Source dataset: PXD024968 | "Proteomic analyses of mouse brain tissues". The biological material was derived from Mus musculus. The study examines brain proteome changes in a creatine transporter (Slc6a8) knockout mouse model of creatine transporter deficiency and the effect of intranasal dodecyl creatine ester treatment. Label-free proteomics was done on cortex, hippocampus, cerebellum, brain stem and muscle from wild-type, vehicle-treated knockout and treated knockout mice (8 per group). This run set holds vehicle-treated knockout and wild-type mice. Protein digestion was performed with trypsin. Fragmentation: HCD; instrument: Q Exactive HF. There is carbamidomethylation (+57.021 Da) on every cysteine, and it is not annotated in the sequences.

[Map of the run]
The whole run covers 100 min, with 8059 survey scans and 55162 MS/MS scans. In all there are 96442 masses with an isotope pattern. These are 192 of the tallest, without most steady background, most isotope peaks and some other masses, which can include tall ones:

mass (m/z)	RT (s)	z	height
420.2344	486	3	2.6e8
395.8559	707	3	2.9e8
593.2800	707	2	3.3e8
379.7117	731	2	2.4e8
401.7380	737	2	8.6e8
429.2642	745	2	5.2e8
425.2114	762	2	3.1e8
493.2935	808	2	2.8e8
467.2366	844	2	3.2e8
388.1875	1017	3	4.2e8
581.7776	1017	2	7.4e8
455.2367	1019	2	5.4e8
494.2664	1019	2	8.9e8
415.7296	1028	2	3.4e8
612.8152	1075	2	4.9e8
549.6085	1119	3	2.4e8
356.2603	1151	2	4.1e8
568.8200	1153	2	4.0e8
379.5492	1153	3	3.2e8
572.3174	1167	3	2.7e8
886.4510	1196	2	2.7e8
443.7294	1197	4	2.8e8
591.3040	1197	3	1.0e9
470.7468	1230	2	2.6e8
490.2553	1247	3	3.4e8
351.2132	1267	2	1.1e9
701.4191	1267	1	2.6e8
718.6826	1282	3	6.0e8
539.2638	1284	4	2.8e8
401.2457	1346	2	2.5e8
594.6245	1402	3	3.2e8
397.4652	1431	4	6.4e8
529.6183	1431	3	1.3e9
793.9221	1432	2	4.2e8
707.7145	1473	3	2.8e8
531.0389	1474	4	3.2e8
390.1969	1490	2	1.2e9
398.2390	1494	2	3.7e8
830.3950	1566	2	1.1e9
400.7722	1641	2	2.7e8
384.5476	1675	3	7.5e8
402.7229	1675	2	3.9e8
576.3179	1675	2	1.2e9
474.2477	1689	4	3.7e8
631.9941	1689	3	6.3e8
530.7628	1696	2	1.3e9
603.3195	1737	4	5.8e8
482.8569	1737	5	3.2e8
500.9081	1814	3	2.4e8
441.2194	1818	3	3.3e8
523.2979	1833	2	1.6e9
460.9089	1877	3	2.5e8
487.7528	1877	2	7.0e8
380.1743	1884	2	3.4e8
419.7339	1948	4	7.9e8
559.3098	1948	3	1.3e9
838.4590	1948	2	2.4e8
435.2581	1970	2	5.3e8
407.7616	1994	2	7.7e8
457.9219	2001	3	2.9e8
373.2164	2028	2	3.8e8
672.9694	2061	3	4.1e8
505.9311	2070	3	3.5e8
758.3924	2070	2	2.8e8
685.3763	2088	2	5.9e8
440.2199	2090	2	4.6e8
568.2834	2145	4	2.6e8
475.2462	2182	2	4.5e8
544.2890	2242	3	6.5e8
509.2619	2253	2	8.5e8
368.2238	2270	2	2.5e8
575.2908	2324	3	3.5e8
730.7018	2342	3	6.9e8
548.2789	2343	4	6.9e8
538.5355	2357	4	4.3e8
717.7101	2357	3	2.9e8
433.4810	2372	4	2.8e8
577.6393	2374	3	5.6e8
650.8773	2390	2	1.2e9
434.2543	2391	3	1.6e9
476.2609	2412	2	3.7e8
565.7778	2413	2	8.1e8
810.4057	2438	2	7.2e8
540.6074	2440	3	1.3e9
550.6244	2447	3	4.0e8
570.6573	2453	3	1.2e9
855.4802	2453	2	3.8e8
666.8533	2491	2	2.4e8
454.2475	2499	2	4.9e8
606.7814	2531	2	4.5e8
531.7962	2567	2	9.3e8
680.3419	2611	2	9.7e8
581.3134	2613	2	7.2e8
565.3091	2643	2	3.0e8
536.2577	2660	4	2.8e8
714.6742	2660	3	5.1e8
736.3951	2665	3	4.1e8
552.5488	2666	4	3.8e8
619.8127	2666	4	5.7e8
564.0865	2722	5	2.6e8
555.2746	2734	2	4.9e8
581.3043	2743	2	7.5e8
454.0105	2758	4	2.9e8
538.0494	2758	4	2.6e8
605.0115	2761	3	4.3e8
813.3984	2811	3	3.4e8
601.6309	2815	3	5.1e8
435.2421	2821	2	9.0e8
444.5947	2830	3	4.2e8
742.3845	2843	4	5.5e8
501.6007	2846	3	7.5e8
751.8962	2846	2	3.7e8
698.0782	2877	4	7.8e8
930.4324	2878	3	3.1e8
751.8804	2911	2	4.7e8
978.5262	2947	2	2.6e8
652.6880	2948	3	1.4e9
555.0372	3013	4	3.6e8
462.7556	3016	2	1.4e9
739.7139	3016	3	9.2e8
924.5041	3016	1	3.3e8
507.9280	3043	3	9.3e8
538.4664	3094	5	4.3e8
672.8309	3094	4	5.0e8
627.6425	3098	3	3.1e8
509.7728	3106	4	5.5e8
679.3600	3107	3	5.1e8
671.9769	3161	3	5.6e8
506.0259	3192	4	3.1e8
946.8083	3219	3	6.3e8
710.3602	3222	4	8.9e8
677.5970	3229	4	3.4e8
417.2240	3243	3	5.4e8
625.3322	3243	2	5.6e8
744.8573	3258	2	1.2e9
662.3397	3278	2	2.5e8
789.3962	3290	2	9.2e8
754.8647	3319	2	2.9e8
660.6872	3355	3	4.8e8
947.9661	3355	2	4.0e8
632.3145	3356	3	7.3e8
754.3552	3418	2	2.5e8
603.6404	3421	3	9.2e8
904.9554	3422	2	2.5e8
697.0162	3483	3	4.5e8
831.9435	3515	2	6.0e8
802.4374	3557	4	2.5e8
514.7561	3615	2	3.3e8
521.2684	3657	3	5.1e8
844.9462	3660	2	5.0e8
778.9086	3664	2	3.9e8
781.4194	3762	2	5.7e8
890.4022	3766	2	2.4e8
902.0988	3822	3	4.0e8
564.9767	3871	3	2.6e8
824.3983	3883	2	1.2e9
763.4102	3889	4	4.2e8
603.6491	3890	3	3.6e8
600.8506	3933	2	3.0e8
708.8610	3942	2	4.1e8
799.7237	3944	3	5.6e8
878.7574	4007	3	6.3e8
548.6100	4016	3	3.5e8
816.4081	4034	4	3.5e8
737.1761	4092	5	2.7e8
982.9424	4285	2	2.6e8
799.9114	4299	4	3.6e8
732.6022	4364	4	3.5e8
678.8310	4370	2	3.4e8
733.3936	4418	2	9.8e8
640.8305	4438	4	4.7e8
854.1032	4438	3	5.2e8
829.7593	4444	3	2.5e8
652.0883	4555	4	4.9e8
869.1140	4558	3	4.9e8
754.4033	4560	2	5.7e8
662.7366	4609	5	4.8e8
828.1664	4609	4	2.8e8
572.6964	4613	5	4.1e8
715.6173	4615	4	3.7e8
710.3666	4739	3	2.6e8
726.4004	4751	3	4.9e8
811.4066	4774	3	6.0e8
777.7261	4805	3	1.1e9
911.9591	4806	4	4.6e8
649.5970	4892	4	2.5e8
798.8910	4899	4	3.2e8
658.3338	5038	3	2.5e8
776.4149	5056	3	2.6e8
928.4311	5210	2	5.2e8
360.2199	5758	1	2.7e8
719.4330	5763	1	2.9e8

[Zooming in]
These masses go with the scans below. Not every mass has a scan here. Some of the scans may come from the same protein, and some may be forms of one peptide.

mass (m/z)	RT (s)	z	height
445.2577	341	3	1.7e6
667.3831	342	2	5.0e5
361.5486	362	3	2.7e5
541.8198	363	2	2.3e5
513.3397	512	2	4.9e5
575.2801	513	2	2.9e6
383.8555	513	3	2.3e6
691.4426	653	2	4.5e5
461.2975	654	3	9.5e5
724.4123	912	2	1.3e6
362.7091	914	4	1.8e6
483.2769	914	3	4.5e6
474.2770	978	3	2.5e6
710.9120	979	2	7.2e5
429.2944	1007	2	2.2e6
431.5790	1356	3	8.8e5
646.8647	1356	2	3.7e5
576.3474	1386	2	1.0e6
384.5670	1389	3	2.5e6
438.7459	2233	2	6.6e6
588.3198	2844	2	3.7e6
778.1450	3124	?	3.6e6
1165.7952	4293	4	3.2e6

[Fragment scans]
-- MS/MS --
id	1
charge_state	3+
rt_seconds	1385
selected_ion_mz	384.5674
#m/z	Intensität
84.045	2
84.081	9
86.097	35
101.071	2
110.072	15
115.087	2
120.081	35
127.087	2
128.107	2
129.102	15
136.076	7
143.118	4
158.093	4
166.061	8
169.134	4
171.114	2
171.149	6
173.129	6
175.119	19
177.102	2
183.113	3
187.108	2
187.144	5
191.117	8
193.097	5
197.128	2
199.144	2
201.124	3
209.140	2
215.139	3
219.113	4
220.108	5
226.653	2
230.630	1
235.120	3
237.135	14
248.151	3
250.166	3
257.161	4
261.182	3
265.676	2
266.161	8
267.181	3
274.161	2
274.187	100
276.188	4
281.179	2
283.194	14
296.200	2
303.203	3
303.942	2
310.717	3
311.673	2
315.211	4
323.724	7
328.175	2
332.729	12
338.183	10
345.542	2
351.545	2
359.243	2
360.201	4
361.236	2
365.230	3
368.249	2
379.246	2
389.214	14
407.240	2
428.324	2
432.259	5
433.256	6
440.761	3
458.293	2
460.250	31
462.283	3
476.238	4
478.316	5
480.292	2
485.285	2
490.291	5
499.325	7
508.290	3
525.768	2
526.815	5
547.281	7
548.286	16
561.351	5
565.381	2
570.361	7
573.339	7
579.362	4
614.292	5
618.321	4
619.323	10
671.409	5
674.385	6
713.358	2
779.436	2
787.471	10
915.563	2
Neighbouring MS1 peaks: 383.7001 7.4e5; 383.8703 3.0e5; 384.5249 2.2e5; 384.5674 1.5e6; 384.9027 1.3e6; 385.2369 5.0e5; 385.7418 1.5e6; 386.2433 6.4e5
ID: VHKLTIADVR (confident, 99%)
Protein: Titin (Ttn, A2ASS6)
Fragment annotation: 274.187 -> y2, 86.097 -> imm L/I, 460.250 -> y4, 175.119 -> y1, 110.072 -> imm H, 237.135 -> b2, 389.214 -> y3, 787.471 -> y7, 84.081 -> imm K-NH3, 266.161 -> internal HK, 573.339 -> y5, 674.385 -> y6, 561.351 -> b5-H2O, 187.144 -> internal LT-CO, 526.815 -> y9^2+, 478.316 -> b4, 579.362 -> b5, 257.161 -> y2-NH3, 158.093 -> y1-NH3, 215.139 -> internal LT, 365.230 -> b3, 209.140 -> a2, 915.563 -> y8, 281.179 -> b5-H2O^2+, 379.246 -> internal HKL, 197.128 -> internal LT-H2O, 480.292 -> b9-H2O^2+, 351.545 -> y9^3+, 230.630 -> y4^2+

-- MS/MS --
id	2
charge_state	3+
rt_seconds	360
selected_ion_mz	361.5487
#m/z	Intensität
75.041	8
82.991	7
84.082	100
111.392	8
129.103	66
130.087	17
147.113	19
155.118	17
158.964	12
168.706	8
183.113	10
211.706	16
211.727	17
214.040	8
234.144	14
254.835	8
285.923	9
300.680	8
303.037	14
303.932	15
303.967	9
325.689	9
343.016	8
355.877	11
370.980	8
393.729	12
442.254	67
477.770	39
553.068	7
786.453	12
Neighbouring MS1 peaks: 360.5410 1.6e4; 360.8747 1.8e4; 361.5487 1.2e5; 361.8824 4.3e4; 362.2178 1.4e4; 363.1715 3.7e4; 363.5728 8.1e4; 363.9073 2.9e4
ID: KAPPRAEVSK (confident, 99%)
Protein: Titin (Ttn, A2ASS6)
Fragment annotation: 84.082 -> imm K-NH3, 442.254 -> y8^2+, 129.103 -> y1-H2O, 477.770 -> y9^2+, 147.113 -> y1, 130.087 -> y1-NH3, 234.144 -> y2, 786.453 -> y7, 393.729 -> y7^2+, 355.877 -> precursor-NH3^3+, 183.113 -> b2-NH3

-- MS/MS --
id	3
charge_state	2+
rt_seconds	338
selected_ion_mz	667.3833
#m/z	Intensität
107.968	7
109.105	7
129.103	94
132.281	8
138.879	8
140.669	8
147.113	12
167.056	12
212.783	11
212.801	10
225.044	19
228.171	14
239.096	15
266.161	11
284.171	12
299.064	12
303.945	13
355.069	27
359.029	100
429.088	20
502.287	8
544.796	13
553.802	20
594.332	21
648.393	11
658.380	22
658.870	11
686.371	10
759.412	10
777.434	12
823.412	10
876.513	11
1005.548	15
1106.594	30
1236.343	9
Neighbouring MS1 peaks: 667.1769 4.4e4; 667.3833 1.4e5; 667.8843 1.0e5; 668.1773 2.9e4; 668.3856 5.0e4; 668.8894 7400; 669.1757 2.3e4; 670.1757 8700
ID: VKTEVEHKVHK (confident, 99%)
Protein: Titin (Ttn, A2ASS6)
Fragment annotation: 129.103 -> y1-H2O, 1106.594 -> y9, 658.380 -> precursor-H2O^2+, 594.332 -> b10^2+, 553.802 -> y9^2+, 1005.548 -> y8, 228.171 -> b2, 544.796 -> y9-H2O^2+, 284.171 -> y2, 147.113 -> y1, 777.434 -> y6, 648.393 -> y5, 658.870 -> precursor-NH3^2+, 266.161 -> y2-H2O, 876.513 -> y7, 686.371 -> b6, 502.287 -> internal HKVH

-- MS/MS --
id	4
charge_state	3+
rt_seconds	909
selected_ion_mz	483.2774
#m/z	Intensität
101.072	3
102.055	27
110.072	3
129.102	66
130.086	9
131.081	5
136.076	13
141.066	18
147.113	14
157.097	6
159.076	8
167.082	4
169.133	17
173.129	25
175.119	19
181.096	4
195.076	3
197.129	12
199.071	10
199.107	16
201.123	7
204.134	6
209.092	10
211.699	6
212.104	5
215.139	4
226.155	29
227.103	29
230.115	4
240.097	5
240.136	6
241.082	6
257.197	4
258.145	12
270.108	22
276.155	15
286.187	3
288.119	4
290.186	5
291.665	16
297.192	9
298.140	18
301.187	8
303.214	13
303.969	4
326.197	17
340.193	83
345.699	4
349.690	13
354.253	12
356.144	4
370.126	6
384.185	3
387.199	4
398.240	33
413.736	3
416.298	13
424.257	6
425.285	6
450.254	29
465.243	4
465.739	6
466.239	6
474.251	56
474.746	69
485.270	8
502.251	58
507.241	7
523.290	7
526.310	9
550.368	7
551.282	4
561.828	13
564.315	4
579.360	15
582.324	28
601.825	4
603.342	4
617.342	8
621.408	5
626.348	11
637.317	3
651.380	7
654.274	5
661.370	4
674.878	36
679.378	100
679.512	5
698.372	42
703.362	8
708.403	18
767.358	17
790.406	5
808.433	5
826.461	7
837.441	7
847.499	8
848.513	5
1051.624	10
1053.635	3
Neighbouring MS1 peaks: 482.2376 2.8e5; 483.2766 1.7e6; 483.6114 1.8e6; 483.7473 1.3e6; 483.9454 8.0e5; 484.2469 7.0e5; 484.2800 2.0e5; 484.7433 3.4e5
ID: VPEAPKKPVPEEK (confident, 99%)
Protein: Titin (Ttn, A2ASS6)
Fragment annotation: 129.102 -> y1-H2O, 502.251 -> y4, 698.372 -> y6, 674.878 -> y12^2+, 450.254 -> y12^3+, 102.055 -> imm E, 298.140 -> internal PEA, 169.133 -> a2, 276.155 -> y2, 147.113 -> y1, 349.690 -> y6^2+, 561.828 -> y10^2+, 197.129 -> b2, 258.145 -> y2-H2O, 354.253 -> internal PKK, 626.348 -> y11^2+, 1051.624 -> y9, 130.086 -> y1-NH3, 526.310 -> y9^2+, 297.192 -> internal APK, 847.499 -> b8, 617.342 -> y11-H2O^2+, 826.461 -> y7, 651.380 -> internal PEAPKK, 550.368 -> internal PKKPV, 523.290 -> internal PEAPK, 425.285 -> internal APKK, 424.257 -> b8^2+, 356.144 -> internal PEE, 413.736 -> y7^2+
Probably co-isolated: ASEPPSPPGK (2+, m/z 483.75): 159.076 -> b2, 204.134 -> y2, 288.119 -> b3, 301.187 -> y3, 398.240 -> y4, 485.270 -> y5, 582.324 -> y6, 679.378 -> y7

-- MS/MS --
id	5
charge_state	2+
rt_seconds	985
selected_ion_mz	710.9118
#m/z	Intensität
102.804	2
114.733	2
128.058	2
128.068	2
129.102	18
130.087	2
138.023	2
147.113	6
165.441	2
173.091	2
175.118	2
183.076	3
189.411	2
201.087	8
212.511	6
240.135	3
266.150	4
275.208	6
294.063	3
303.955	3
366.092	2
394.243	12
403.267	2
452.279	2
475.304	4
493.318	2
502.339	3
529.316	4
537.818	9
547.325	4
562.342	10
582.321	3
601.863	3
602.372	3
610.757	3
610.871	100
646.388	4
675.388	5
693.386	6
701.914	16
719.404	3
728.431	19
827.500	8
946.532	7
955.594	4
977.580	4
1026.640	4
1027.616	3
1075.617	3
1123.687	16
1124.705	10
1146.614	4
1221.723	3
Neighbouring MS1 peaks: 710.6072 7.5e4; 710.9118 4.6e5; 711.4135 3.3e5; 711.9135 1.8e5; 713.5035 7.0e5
ID: EAPPAKVPEVQKK (confident, 99%)
Protein: Titin (Ttn, A2ASS6)
Fragment annotation: 610.871 -> y11^2+, 728.431 -> y6, 129.102 -> y1-H2O, 1123.687 -> y10, 701.914 -> precursor-H2O^2+, 394.243 -> internal PPAK, 562.342 -> y10^2+, 827.500 -> y7, 201.087 -> b2, 275.208 -> y2, 693.386 -> b7, 147.113 -> y1, 675.388 -> b7-H2O, 266.150 -> internal APP, 646.388 -> y12^2+, 1026.640 -> y9, 955.594 -> y8, 1146.614 -> b11, 183.076 -> b2-H2O, 601.863 -> y11-H2O^2+, 582.321 -> internal PEVQK, 502.339 -> y4, 130.087 -> y1-NH3, 403.267 -> y3, 173.091 -> a2

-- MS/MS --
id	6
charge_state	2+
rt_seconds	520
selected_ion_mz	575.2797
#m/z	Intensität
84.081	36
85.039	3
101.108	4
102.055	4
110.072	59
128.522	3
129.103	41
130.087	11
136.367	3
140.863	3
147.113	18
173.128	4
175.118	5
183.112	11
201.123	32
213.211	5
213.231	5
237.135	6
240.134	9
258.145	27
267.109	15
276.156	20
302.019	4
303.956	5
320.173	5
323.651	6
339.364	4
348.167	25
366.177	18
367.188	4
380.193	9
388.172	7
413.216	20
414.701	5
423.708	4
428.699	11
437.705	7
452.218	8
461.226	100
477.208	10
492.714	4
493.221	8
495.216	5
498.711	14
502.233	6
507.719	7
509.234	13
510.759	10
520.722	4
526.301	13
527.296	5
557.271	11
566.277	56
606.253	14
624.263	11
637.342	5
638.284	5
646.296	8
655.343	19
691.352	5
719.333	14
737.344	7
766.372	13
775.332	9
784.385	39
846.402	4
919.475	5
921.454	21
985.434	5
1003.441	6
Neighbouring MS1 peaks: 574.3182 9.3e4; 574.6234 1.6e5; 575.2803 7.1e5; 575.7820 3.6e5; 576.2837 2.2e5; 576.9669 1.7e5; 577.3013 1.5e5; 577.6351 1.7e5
ID: EVHEELHEK (confident, 99%)
Protein: Titin (Ttn, A2ASS6)
Fragment annotation: 461.226 -> y7^2+, 110.072 -> imm H, 566.277 -> precursor-H2O^2+, 129.103 -> y1-H2O, 784.385 -> y6, 84.081 -> imm K-NH3, 201.123 -> a2, 258.145 -> y2-H2O, 348.167 -> b3-H2O, 921.454 -> y7, 413.216 -> y3, 276.156 -> y2, 655.343 -> y5, 366.177 -> b3, 147.113 -> y1, 267.109 -> internal HE, 719.333 -> b6-H2O, 606.253 -> b5-H2O, 509.234 -> internal HEEL, 766.372 -> y6-H2O, 526.301 -> y4, 130.087 -> y1-NH3, 428.699 -> b7-H2O^2+, 624.263 -> b5, 510.759 -> y8^2+, 477.208 -> b4-H2O, 380.193 -> internal ELH, 452.218 -> y7-H2O^2+, 493.221 -> b8-H2O^2+, 737.344 -> b6, 437.705 -> b7^2+, 1003.441 -> b8, 237.135 -> internal VH, 502.233 -> b8^2+, 985.434 -> b8-H2O, 495.216 -> b4, 101.108 -> imm K, 102.055 -> a1

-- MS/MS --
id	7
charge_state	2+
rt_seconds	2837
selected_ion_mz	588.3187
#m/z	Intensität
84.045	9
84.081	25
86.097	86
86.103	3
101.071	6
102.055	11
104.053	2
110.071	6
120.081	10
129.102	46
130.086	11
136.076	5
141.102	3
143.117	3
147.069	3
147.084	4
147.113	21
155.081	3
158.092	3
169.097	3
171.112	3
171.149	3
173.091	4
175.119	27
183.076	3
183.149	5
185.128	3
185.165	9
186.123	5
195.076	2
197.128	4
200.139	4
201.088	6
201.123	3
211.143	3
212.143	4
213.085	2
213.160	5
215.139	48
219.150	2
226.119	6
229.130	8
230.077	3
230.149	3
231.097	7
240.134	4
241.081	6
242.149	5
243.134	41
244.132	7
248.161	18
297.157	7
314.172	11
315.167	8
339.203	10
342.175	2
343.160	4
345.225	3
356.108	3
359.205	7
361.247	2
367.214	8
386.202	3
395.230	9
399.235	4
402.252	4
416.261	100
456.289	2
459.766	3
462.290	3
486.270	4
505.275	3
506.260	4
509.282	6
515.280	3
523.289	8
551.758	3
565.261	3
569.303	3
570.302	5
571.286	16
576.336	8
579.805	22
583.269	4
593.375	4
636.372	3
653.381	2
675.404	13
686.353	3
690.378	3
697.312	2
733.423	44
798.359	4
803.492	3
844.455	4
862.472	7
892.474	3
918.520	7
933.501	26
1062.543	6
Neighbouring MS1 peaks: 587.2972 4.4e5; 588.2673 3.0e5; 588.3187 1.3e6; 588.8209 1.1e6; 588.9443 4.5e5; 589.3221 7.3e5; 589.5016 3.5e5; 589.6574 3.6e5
ID: IEAEPIQFTK (confident, 99%)
Protein: Titin (Ttn, A2ASS6)
Fragment annotation: 86.097 -> imm L/I, 215.139 -> a2, 129.102 -> y1-H2O, 733.423 -> y6, 243.134 -> b2, 933.501 -> y8, 84.081 -> imm K-NH3, 579.805 -> precursor-NH3^2+, 147.113 -> y1, 248.161 -> y2, 102.055 -> imm E, 314.172 -> b3, 130.086 -> y1-NH3, 339.203 -> internal PIQ, 120.081 -> imm F, 395.230 -> y3, 84.045 -> imm E-H2O, 367.214 -> y6^2+, 523.289 -> y4, 862.472 -> y7, 1062.543 -> y9, 101.071 -> imm Q, 201.088 -> internal EA, 183.149 -> internal PI-CO, 242.149 -> internal IQ, 844.455 -> y7-H2O, 486.270 -> internal PIQF, 173.091 -> internal EA-CO, 506.260 -> y4-NH3, 230.149 -> y2-H2O, 211.143 -> internal PI, 183.076 -> internal EA-H2O, 636.372 -> y5, 505.275 -> y4-H2O

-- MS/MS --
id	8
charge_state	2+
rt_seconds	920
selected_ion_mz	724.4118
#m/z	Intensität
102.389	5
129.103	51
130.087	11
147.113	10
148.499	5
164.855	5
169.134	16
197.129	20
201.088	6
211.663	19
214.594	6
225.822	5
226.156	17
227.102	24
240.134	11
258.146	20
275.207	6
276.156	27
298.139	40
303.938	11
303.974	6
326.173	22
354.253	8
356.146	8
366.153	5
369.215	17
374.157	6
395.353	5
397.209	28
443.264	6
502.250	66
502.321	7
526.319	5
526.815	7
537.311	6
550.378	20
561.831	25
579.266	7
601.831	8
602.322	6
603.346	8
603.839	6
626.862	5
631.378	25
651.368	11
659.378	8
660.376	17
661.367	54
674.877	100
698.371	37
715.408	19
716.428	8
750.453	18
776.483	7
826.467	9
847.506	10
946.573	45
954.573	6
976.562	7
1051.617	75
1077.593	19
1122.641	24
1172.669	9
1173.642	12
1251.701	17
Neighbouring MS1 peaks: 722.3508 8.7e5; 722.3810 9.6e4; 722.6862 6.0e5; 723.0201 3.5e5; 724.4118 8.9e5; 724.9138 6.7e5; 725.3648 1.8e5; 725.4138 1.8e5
Same neutral mass as scan 4, in a different charge state and at about the same time. Recurring here: that scan's y1, y2, y4, y6, y7, y9, y10^2+ and y12^2+.
ID: VPEAPKKPVPEEK (confident, 99%)
Protein: Titin (Ttn, A2ASS6)
Fragment annotation: 674.877 -> y12^2+, 1051.617 -> y9, 502.250 -> y4, 129.103 -> y1-H2O, 946.573 -> b9, 298.139 -> internal PEA, 698.371 -> y6, 397.209 -> b4, 276.156 -> y2, 561.831 -> y10^2+, 227.102 -> internal PE, 326.173 -> b3, 197.129 -> b2, 258.146 -> y2-H2O, 715.408 -> precursor-H2O^2+, 750.453 -> b7, 226.156 -> internal PK, 369.215 -> a4, 1251.701 -> y11, 169.134 -> a2, 130.087 -> y1-NH3, 147.113 -> y1, 847.506 -> b8, 1172.669 -> b11, 826.467 -> y7, 354.253 -> internal PKK, 356.146 -> internal PEE, 954.573 -> y8, 201.088 -> internal EA

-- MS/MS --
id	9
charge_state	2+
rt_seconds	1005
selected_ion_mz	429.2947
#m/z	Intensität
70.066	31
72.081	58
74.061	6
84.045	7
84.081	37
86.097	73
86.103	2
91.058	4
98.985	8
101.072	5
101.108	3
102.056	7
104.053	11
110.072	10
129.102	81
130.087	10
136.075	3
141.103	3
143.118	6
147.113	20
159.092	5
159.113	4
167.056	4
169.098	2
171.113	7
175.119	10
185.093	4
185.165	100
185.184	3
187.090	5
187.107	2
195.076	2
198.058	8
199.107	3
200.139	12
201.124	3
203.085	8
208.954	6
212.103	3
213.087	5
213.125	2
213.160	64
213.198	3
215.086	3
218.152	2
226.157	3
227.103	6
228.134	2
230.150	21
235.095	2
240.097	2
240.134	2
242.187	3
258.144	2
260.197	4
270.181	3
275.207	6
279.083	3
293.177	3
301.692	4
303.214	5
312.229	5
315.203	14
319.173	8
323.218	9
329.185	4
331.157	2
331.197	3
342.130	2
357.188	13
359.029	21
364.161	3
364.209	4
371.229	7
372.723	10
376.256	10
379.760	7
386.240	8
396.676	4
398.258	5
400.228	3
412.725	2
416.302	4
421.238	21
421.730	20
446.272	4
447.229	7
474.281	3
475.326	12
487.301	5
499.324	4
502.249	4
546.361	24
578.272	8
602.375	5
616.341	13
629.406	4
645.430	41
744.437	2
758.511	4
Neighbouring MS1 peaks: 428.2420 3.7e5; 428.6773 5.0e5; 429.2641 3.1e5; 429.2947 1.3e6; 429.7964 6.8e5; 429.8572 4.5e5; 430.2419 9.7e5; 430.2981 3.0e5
ID: VLVAVTKK (confident, 99%)
Protein: Titin (Ttn, A2ASS6)
Fragment annotation: 185.165 -> a2, 129.102 -> y1-H2O, 86.097 -> imm L/I, 213.160 -> b2, 72.081 -> imm V, 645.430 -> y6, 84.081 -> imm K-NH3, 546.361 -> y5, 230.150 -> internal TK, 147.113 -> y1, 475.326 -> y4, 376.256 -> y3, 130.087 -> y1-NH3, 323.218 -> y6^2+, 171.113 -> internal VA, 379.760 -> y7^2+, 371.229 -> internal VAVT, 275.207 -> y2, 143.118 -> internal VA-CO, 74.061 -> imm T, 312.229 -> b3, 758.511 -> y7, 201.124 -> internal VT, 101.108 -> imm K, 270.181 -> internal VAV

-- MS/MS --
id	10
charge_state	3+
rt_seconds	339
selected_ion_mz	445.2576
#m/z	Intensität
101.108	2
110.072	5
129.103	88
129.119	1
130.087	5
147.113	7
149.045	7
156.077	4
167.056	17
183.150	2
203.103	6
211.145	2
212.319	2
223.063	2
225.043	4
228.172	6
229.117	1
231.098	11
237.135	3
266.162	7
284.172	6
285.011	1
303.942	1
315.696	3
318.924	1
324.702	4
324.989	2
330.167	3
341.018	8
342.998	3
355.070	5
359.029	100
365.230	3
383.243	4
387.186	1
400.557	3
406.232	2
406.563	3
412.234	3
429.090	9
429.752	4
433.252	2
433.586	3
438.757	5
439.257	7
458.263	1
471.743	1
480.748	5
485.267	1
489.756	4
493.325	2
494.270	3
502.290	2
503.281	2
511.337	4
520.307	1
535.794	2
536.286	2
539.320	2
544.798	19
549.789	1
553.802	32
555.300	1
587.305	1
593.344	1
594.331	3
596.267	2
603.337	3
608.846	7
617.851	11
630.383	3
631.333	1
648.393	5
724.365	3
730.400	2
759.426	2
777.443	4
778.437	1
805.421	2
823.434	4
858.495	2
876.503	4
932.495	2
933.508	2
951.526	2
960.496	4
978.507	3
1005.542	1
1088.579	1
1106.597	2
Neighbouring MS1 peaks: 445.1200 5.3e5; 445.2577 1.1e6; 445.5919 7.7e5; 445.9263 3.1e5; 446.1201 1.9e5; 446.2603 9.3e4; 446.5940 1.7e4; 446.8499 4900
Same neutral mass as scan 3, at another charge and at about the same time. The peaks in common include that scan's y1, y2, y5, y6, y7, y8, y9 and y9^2+.
ID: VKTEVEHKVHK (confident, 99%)
Protein: Titin (Ttn, A2ASS6)
Fragment annotation: 129.103 -> y1-H2O, 553.802 -> y9^2+, 544.798 -> y9-H2O^2+, 617.851 -> y10^2+, 439.257 -> precursor-H2O^3+, 266.162 -> y2-H2O, 147.113 -> y1, 608.846 -> y10-H2O^2+, 228.172 -> b2, 284.172 -> y2, 130.087 -> y1-NH3, 110.072 -> imm H, 648.393 -> y5, 438.757 -> y7^2+, 777.443 -> y6, 876.503 -> y7, 383.243 -> y3, 511.337 -> y4, 324.702 -> y5^2+, 429.752 -> y7-H2O^2+, 823.434 -> b7, 494.270 -> y8-H2O^2+, 412.234 -> y10^3+, 594.331 -> b10^2+, 365.230 -> y3-H2O, 330.167 -> internal TEV, 502.290 -> internal HKVH, 503.281 -> y8^2+, 933.508 -> b8-H2O, 759.426 -> y6-H2O, 493.325 -> y4-H2O, 805.421 -> b7-H2O, 101.108 -> imm K, 951.526 -> b8, 211.145 -> b2-NH3, 858.495 -> y7-H2O, 539.320 -> b5-H2O, 1106.597 -> y9, 1088.579 -> y9-H2O, 1005.542 -> y8, 458.263 -> b4

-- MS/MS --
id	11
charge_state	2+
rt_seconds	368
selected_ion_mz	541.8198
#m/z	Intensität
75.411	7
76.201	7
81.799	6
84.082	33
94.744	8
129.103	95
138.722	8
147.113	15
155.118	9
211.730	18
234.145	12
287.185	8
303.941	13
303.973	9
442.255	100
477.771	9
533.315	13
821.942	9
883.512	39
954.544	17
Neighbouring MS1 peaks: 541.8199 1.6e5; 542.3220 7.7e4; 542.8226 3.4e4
Same neutral mass as scan 2, at another charge and at about the same time. The peaks in common include that scan's y1, y2, y8^2+ and y9^2+.
ID: KAPPRAEVSK (probable, 90%)
Protein: Titin (Ttn, A2ASS6)
Fragment annotation: 442.255 -> y8^2+, 129.103 -> y1-H2O, 883.512 -> y8, 84.082 -> imm K-NH3, 954.544 -> y9, 147.113 -> y1, 533.315 -> precursor-NH3^2+, 234.145 -> y2, 477.771 -> y9^2+

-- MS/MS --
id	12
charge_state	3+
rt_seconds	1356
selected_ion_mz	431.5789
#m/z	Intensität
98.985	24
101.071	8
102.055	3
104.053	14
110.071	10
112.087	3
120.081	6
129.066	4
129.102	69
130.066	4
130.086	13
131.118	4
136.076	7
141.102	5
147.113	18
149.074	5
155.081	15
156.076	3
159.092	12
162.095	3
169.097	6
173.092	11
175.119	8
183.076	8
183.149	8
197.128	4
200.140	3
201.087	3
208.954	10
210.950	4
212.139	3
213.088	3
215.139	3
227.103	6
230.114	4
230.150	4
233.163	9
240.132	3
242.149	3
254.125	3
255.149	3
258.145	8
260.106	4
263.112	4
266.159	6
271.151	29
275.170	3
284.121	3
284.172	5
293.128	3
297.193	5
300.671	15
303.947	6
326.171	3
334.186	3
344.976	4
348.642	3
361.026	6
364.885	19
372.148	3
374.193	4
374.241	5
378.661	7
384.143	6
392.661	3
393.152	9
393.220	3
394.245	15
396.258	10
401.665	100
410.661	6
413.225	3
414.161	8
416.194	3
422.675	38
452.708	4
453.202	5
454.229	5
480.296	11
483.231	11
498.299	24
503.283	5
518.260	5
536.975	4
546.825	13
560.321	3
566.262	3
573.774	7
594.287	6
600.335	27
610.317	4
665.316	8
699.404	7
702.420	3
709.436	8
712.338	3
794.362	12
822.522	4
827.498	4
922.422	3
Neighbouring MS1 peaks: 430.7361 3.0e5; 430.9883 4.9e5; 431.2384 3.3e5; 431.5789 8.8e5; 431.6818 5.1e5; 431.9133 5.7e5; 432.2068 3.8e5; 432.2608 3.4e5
Relative to scan 5, the neutral mass is about 128.09 Da lighter. Recurring here: that scan's b2 and y1. Moved by the same mass: scan 5's y3 to 275.170 (y2 here), y4 to 374.241 (y3 here), y6 to 600.335 (y5 here), y7 to 699.404 (y6 here), y8 to 827.498 (y7 here).
ID: EAPPAKVPEVQK (confident, 99%)
Protein: Titin (Ttn, A2ASS6)
Fragment annotation: 129.102 -> y1-H2O, 600.335 -> y5, 498.299 -> y9^2+, 364.885 -> y10^3+, 147.113 -> y1, 300.671 -> y5^2+, 546.825 -> y10^2+, 130.086 -> y1-NH3, 173.092 -> a2, 258.145 -> y2-NH3, 183.076 -> b2-H2O, 101.071 -> imm Q, 699.404 -> y6, 503.283 -> y4, 374.241 -> y3, 827.498 -> y7, 201.087 -> b2, 102.055 -> a1, 275.170 -> y2

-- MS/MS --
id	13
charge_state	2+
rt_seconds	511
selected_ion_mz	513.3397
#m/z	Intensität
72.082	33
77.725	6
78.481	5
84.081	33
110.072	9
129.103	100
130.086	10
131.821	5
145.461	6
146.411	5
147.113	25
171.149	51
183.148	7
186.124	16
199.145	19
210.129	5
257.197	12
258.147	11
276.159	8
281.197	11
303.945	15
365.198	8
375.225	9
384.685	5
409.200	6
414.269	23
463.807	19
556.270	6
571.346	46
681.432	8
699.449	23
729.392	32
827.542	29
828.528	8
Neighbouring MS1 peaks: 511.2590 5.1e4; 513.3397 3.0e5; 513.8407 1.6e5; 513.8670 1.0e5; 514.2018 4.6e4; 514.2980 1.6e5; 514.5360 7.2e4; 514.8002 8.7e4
ID: VVKKPVVEK (confident, 99%)
Protein: Titin (Ttn, A2ASS6)
Fragment annotation: 129.103 -> y1-H2O, 171.149 -> a2, 571.346 -> y5, 84.081 -> imm K-NH3, 72.082 -> imm V, 827.542 -> y7, 147.113 -> y1, 699.449 -> y6, 414.269 -> y7^2+, 463.807 -> y8^2+, 199.145 -> b2, 257.197 -> internal KK, 258.147 -> y2-H2O, 130.086 -> y1-NH3, 375.225 -> y3, 276.159 -> y2, 681.432 -> y6-H2O

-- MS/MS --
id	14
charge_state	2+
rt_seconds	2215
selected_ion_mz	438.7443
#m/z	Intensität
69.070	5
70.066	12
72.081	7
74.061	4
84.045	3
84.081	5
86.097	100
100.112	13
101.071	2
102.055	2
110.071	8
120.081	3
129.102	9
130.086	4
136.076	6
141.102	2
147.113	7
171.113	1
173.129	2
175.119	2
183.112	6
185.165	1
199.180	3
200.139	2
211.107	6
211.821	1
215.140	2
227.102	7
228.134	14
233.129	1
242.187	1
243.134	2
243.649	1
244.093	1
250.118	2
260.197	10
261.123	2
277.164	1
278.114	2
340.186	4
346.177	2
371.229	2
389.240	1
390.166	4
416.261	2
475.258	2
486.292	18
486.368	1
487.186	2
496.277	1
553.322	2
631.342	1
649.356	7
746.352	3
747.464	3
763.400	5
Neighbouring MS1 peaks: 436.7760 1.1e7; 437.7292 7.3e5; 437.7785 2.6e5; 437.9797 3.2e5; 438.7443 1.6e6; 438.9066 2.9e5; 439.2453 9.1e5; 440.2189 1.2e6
ID: INYPEIK (confident, 99%)
Protein: Titin (Ttn, A2ASS6)
Fragment annotation: 86.097 -> imm L/I, 486.292 -> y4, 228.134 -> b2, 70.066 -> imm P, 260.197 -> y2, 129.102 -> y1-H2O, 649.356 -> y5, 147.113 -> y1, 227.102 -> internal PE, 136.076 -> imm Y, 211.107 -> b2-NH3, 84.081 -> imm K-NH3, 763.400 -> y6, 340.186 -> internal PEI, 390.166 -> internal YPE, 130.086 -> y1-NH3, 84.045 -> imm E-H2O, 200.139 -> a2, 215.140 -> internal EI-CO, 250.118 -> internal NY-CO, 371.229 -> y3-H2O, 102.055 -> imm E, 278.114 -> internal NY, 261.123 -> internal YP, 243.134 -> internal EI, 242.187 -> y2-H2O, 389.240 -> y3, 233.129 -> internal YP-CO, 243.649 -> y4^2+, 631.342 -> y5-H2O

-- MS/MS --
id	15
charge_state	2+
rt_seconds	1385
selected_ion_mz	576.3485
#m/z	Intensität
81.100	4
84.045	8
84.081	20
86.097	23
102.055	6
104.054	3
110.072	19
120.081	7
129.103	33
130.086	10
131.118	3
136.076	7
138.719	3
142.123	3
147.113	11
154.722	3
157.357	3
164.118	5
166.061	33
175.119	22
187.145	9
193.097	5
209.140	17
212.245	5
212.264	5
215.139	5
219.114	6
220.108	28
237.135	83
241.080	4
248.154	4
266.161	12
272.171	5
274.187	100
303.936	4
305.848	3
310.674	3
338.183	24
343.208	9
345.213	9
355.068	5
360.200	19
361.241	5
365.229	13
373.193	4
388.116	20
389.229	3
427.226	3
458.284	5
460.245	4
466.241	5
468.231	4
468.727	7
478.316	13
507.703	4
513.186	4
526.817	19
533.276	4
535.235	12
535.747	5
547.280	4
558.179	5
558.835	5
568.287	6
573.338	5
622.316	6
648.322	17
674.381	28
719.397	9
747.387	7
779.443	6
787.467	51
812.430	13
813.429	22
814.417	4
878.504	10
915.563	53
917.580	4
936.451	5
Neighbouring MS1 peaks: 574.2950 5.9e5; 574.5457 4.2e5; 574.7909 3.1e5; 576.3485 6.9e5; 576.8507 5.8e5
Same neutral mass as scan 1, in a different charge state and at about the same time. Recurring here: scan 1's b4, y1, y2, y5, y6, y7, y8 and y9^2+.
ID: VHKLTIADVR (confident, 99%)
Protein: Titin (Ttn, A2ASS6)
Fragment annotation: 274.187 -> y2, 237.135 -> b2, 915.563 -> y8, 787.467 -> y7, 674.381 -> y6, 86.097 -> imm L/I, 175.119 -> y1, 84.081 -> imm K-NH3, 526.817 -> y9^2+, 110.072 -> imm H, 209.140 -> a2, 478.316 -> b4, 365.229 -> b3, 266.161 -> internal HK, 878.504 -> b8, 187.145 -> internal LT-CO, 458.284 -> y8^2+, 215.139 -> internal LT, 573.338 -> y5

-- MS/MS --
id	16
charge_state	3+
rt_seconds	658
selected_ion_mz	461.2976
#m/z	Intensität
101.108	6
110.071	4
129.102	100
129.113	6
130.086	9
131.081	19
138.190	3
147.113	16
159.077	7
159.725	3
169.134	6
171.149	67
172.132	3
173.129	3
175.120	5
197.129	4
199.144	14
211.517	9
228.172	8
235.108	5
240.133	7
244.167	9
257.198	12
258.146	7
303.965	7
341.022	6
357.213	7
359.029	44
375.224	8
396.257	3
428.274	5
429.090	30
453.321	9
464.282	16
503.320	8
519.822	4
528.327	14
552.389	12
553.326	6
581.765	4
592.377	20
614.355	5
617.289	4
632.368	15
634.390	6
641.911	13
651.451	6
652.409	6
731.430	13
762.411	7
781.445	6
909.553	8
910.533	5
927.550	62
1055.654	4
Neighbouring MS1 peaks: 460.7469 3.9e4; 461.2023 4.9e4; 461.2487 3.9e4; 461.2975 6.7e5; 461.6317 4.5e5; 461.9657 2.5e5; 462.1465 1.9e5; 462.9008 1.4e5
Against scan 13, the neutral mass is about 356.21 Da heavier. The peaks in common include scan 13's b2, y1 and y3. Shifted by that mass, divided by the ion's charge: scan 13's y2 to 632.368 (y5 here), y5 to 927.550 (y8 here), y6 to 1055.654 (y9 here), y7^2+ to 592.377 (y10^2+ here), y8^2+ to 641.911 (y11^2+ here).
ID: VVKKPVVEKVEK (confident, 99%)
Protein: Titin (Ttn, A2ASS6)
Fragment annotation: 129.102 -> y1-H2O, 171.149 -> a2, 927.550 -> y8, 592.377 -> y10^2+, 147.113 -> y1, 464.282 -> y8^2+, 632.368 -> y5, 199.144 -> b2, 528.327 -> y9^2+, 731.430 -> y6, 641.911 -> y11^2+, 552.389 -> b5, 257.198 -> internal KK, 130.086 -> y1-NH3, 453.321 -> internal VKKP, 909.553 -> y8-H2O, 228.172 -> b4^2+, 375.224 -> y3, 503.320 -> y4, 258.146 -> y2-H2O, 357.213 -> y3-H2O, 169.134 -> internal PV-CO, 101.108 -> imm K, 651.451 -> b6, 614.355 -> y5-H2O, 910.533 -> y8-NH3, 428.274 -> y11^3+, 197.129 -> internal PV, 519.822 -> y9-NH3^2+, 1055.654 -> y9

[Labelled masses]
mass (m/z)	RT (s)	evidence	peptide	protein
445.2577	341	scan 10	VKTEVEHKVHK	Ttn
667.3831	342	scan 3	VKTEVEHKVHK	Ttn
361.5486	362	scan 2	KAPPRAEVSK	Ttn
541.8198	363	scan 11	KAPPRAEVSK	Ttn
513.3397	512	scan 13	VVKKPVVEK	Ttn
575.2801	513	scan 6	EVHEELHEK	Ttn
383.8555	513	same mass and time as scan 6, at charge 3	EVHEELHEK	Ttn
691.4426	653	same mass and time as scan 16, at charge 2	VVKKPVVEKVEK	Ttn
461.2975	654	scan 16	VVKKPVVEKVEK	Ttn
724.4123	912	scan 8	VPEAPKKPVPEEK	Ttn
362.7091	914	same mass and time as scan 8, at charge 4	VPEAPKKPVPEEK	Ttn
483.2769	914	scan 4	VPEAPKKPVPEEK	Ttn
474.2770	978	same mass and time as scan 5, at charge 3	EAPPAKVPEVQKK	Ttn
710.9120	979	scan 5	EAPPAKVPEVQKK	Ttn
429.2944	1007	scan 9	VLVAVTKK	Ttn
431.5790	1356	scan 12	EAPPAKVPEVQK	Ttn
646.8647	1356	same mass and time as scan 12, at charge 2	EAPPAKVPEVQK	Ttn
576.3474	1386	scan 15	VHKLTIADVR	Ttn
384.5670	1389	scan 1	VHKLTIADVR	Ttn
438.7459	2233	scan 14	INYPEIK	Ttn
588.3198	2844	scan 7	IEAEPIQFTK	Ttn
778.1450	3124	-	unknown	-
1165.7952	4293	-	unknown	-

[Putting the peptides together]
- Scans 1, 2, 3, 4, 5, 6, 7, 8, 9, 10, 11, 12, 13, 14, 15 and 16: 12 peptides of Titin (Ttn, A2ASS6). These scans cover residues 9569-9575, 9678-9695, 9717-9726, 10042-10050, 10066-10077, 10202-10214, 10253-10265, 10332-10341 and 10522-10529 of its 35213 residues.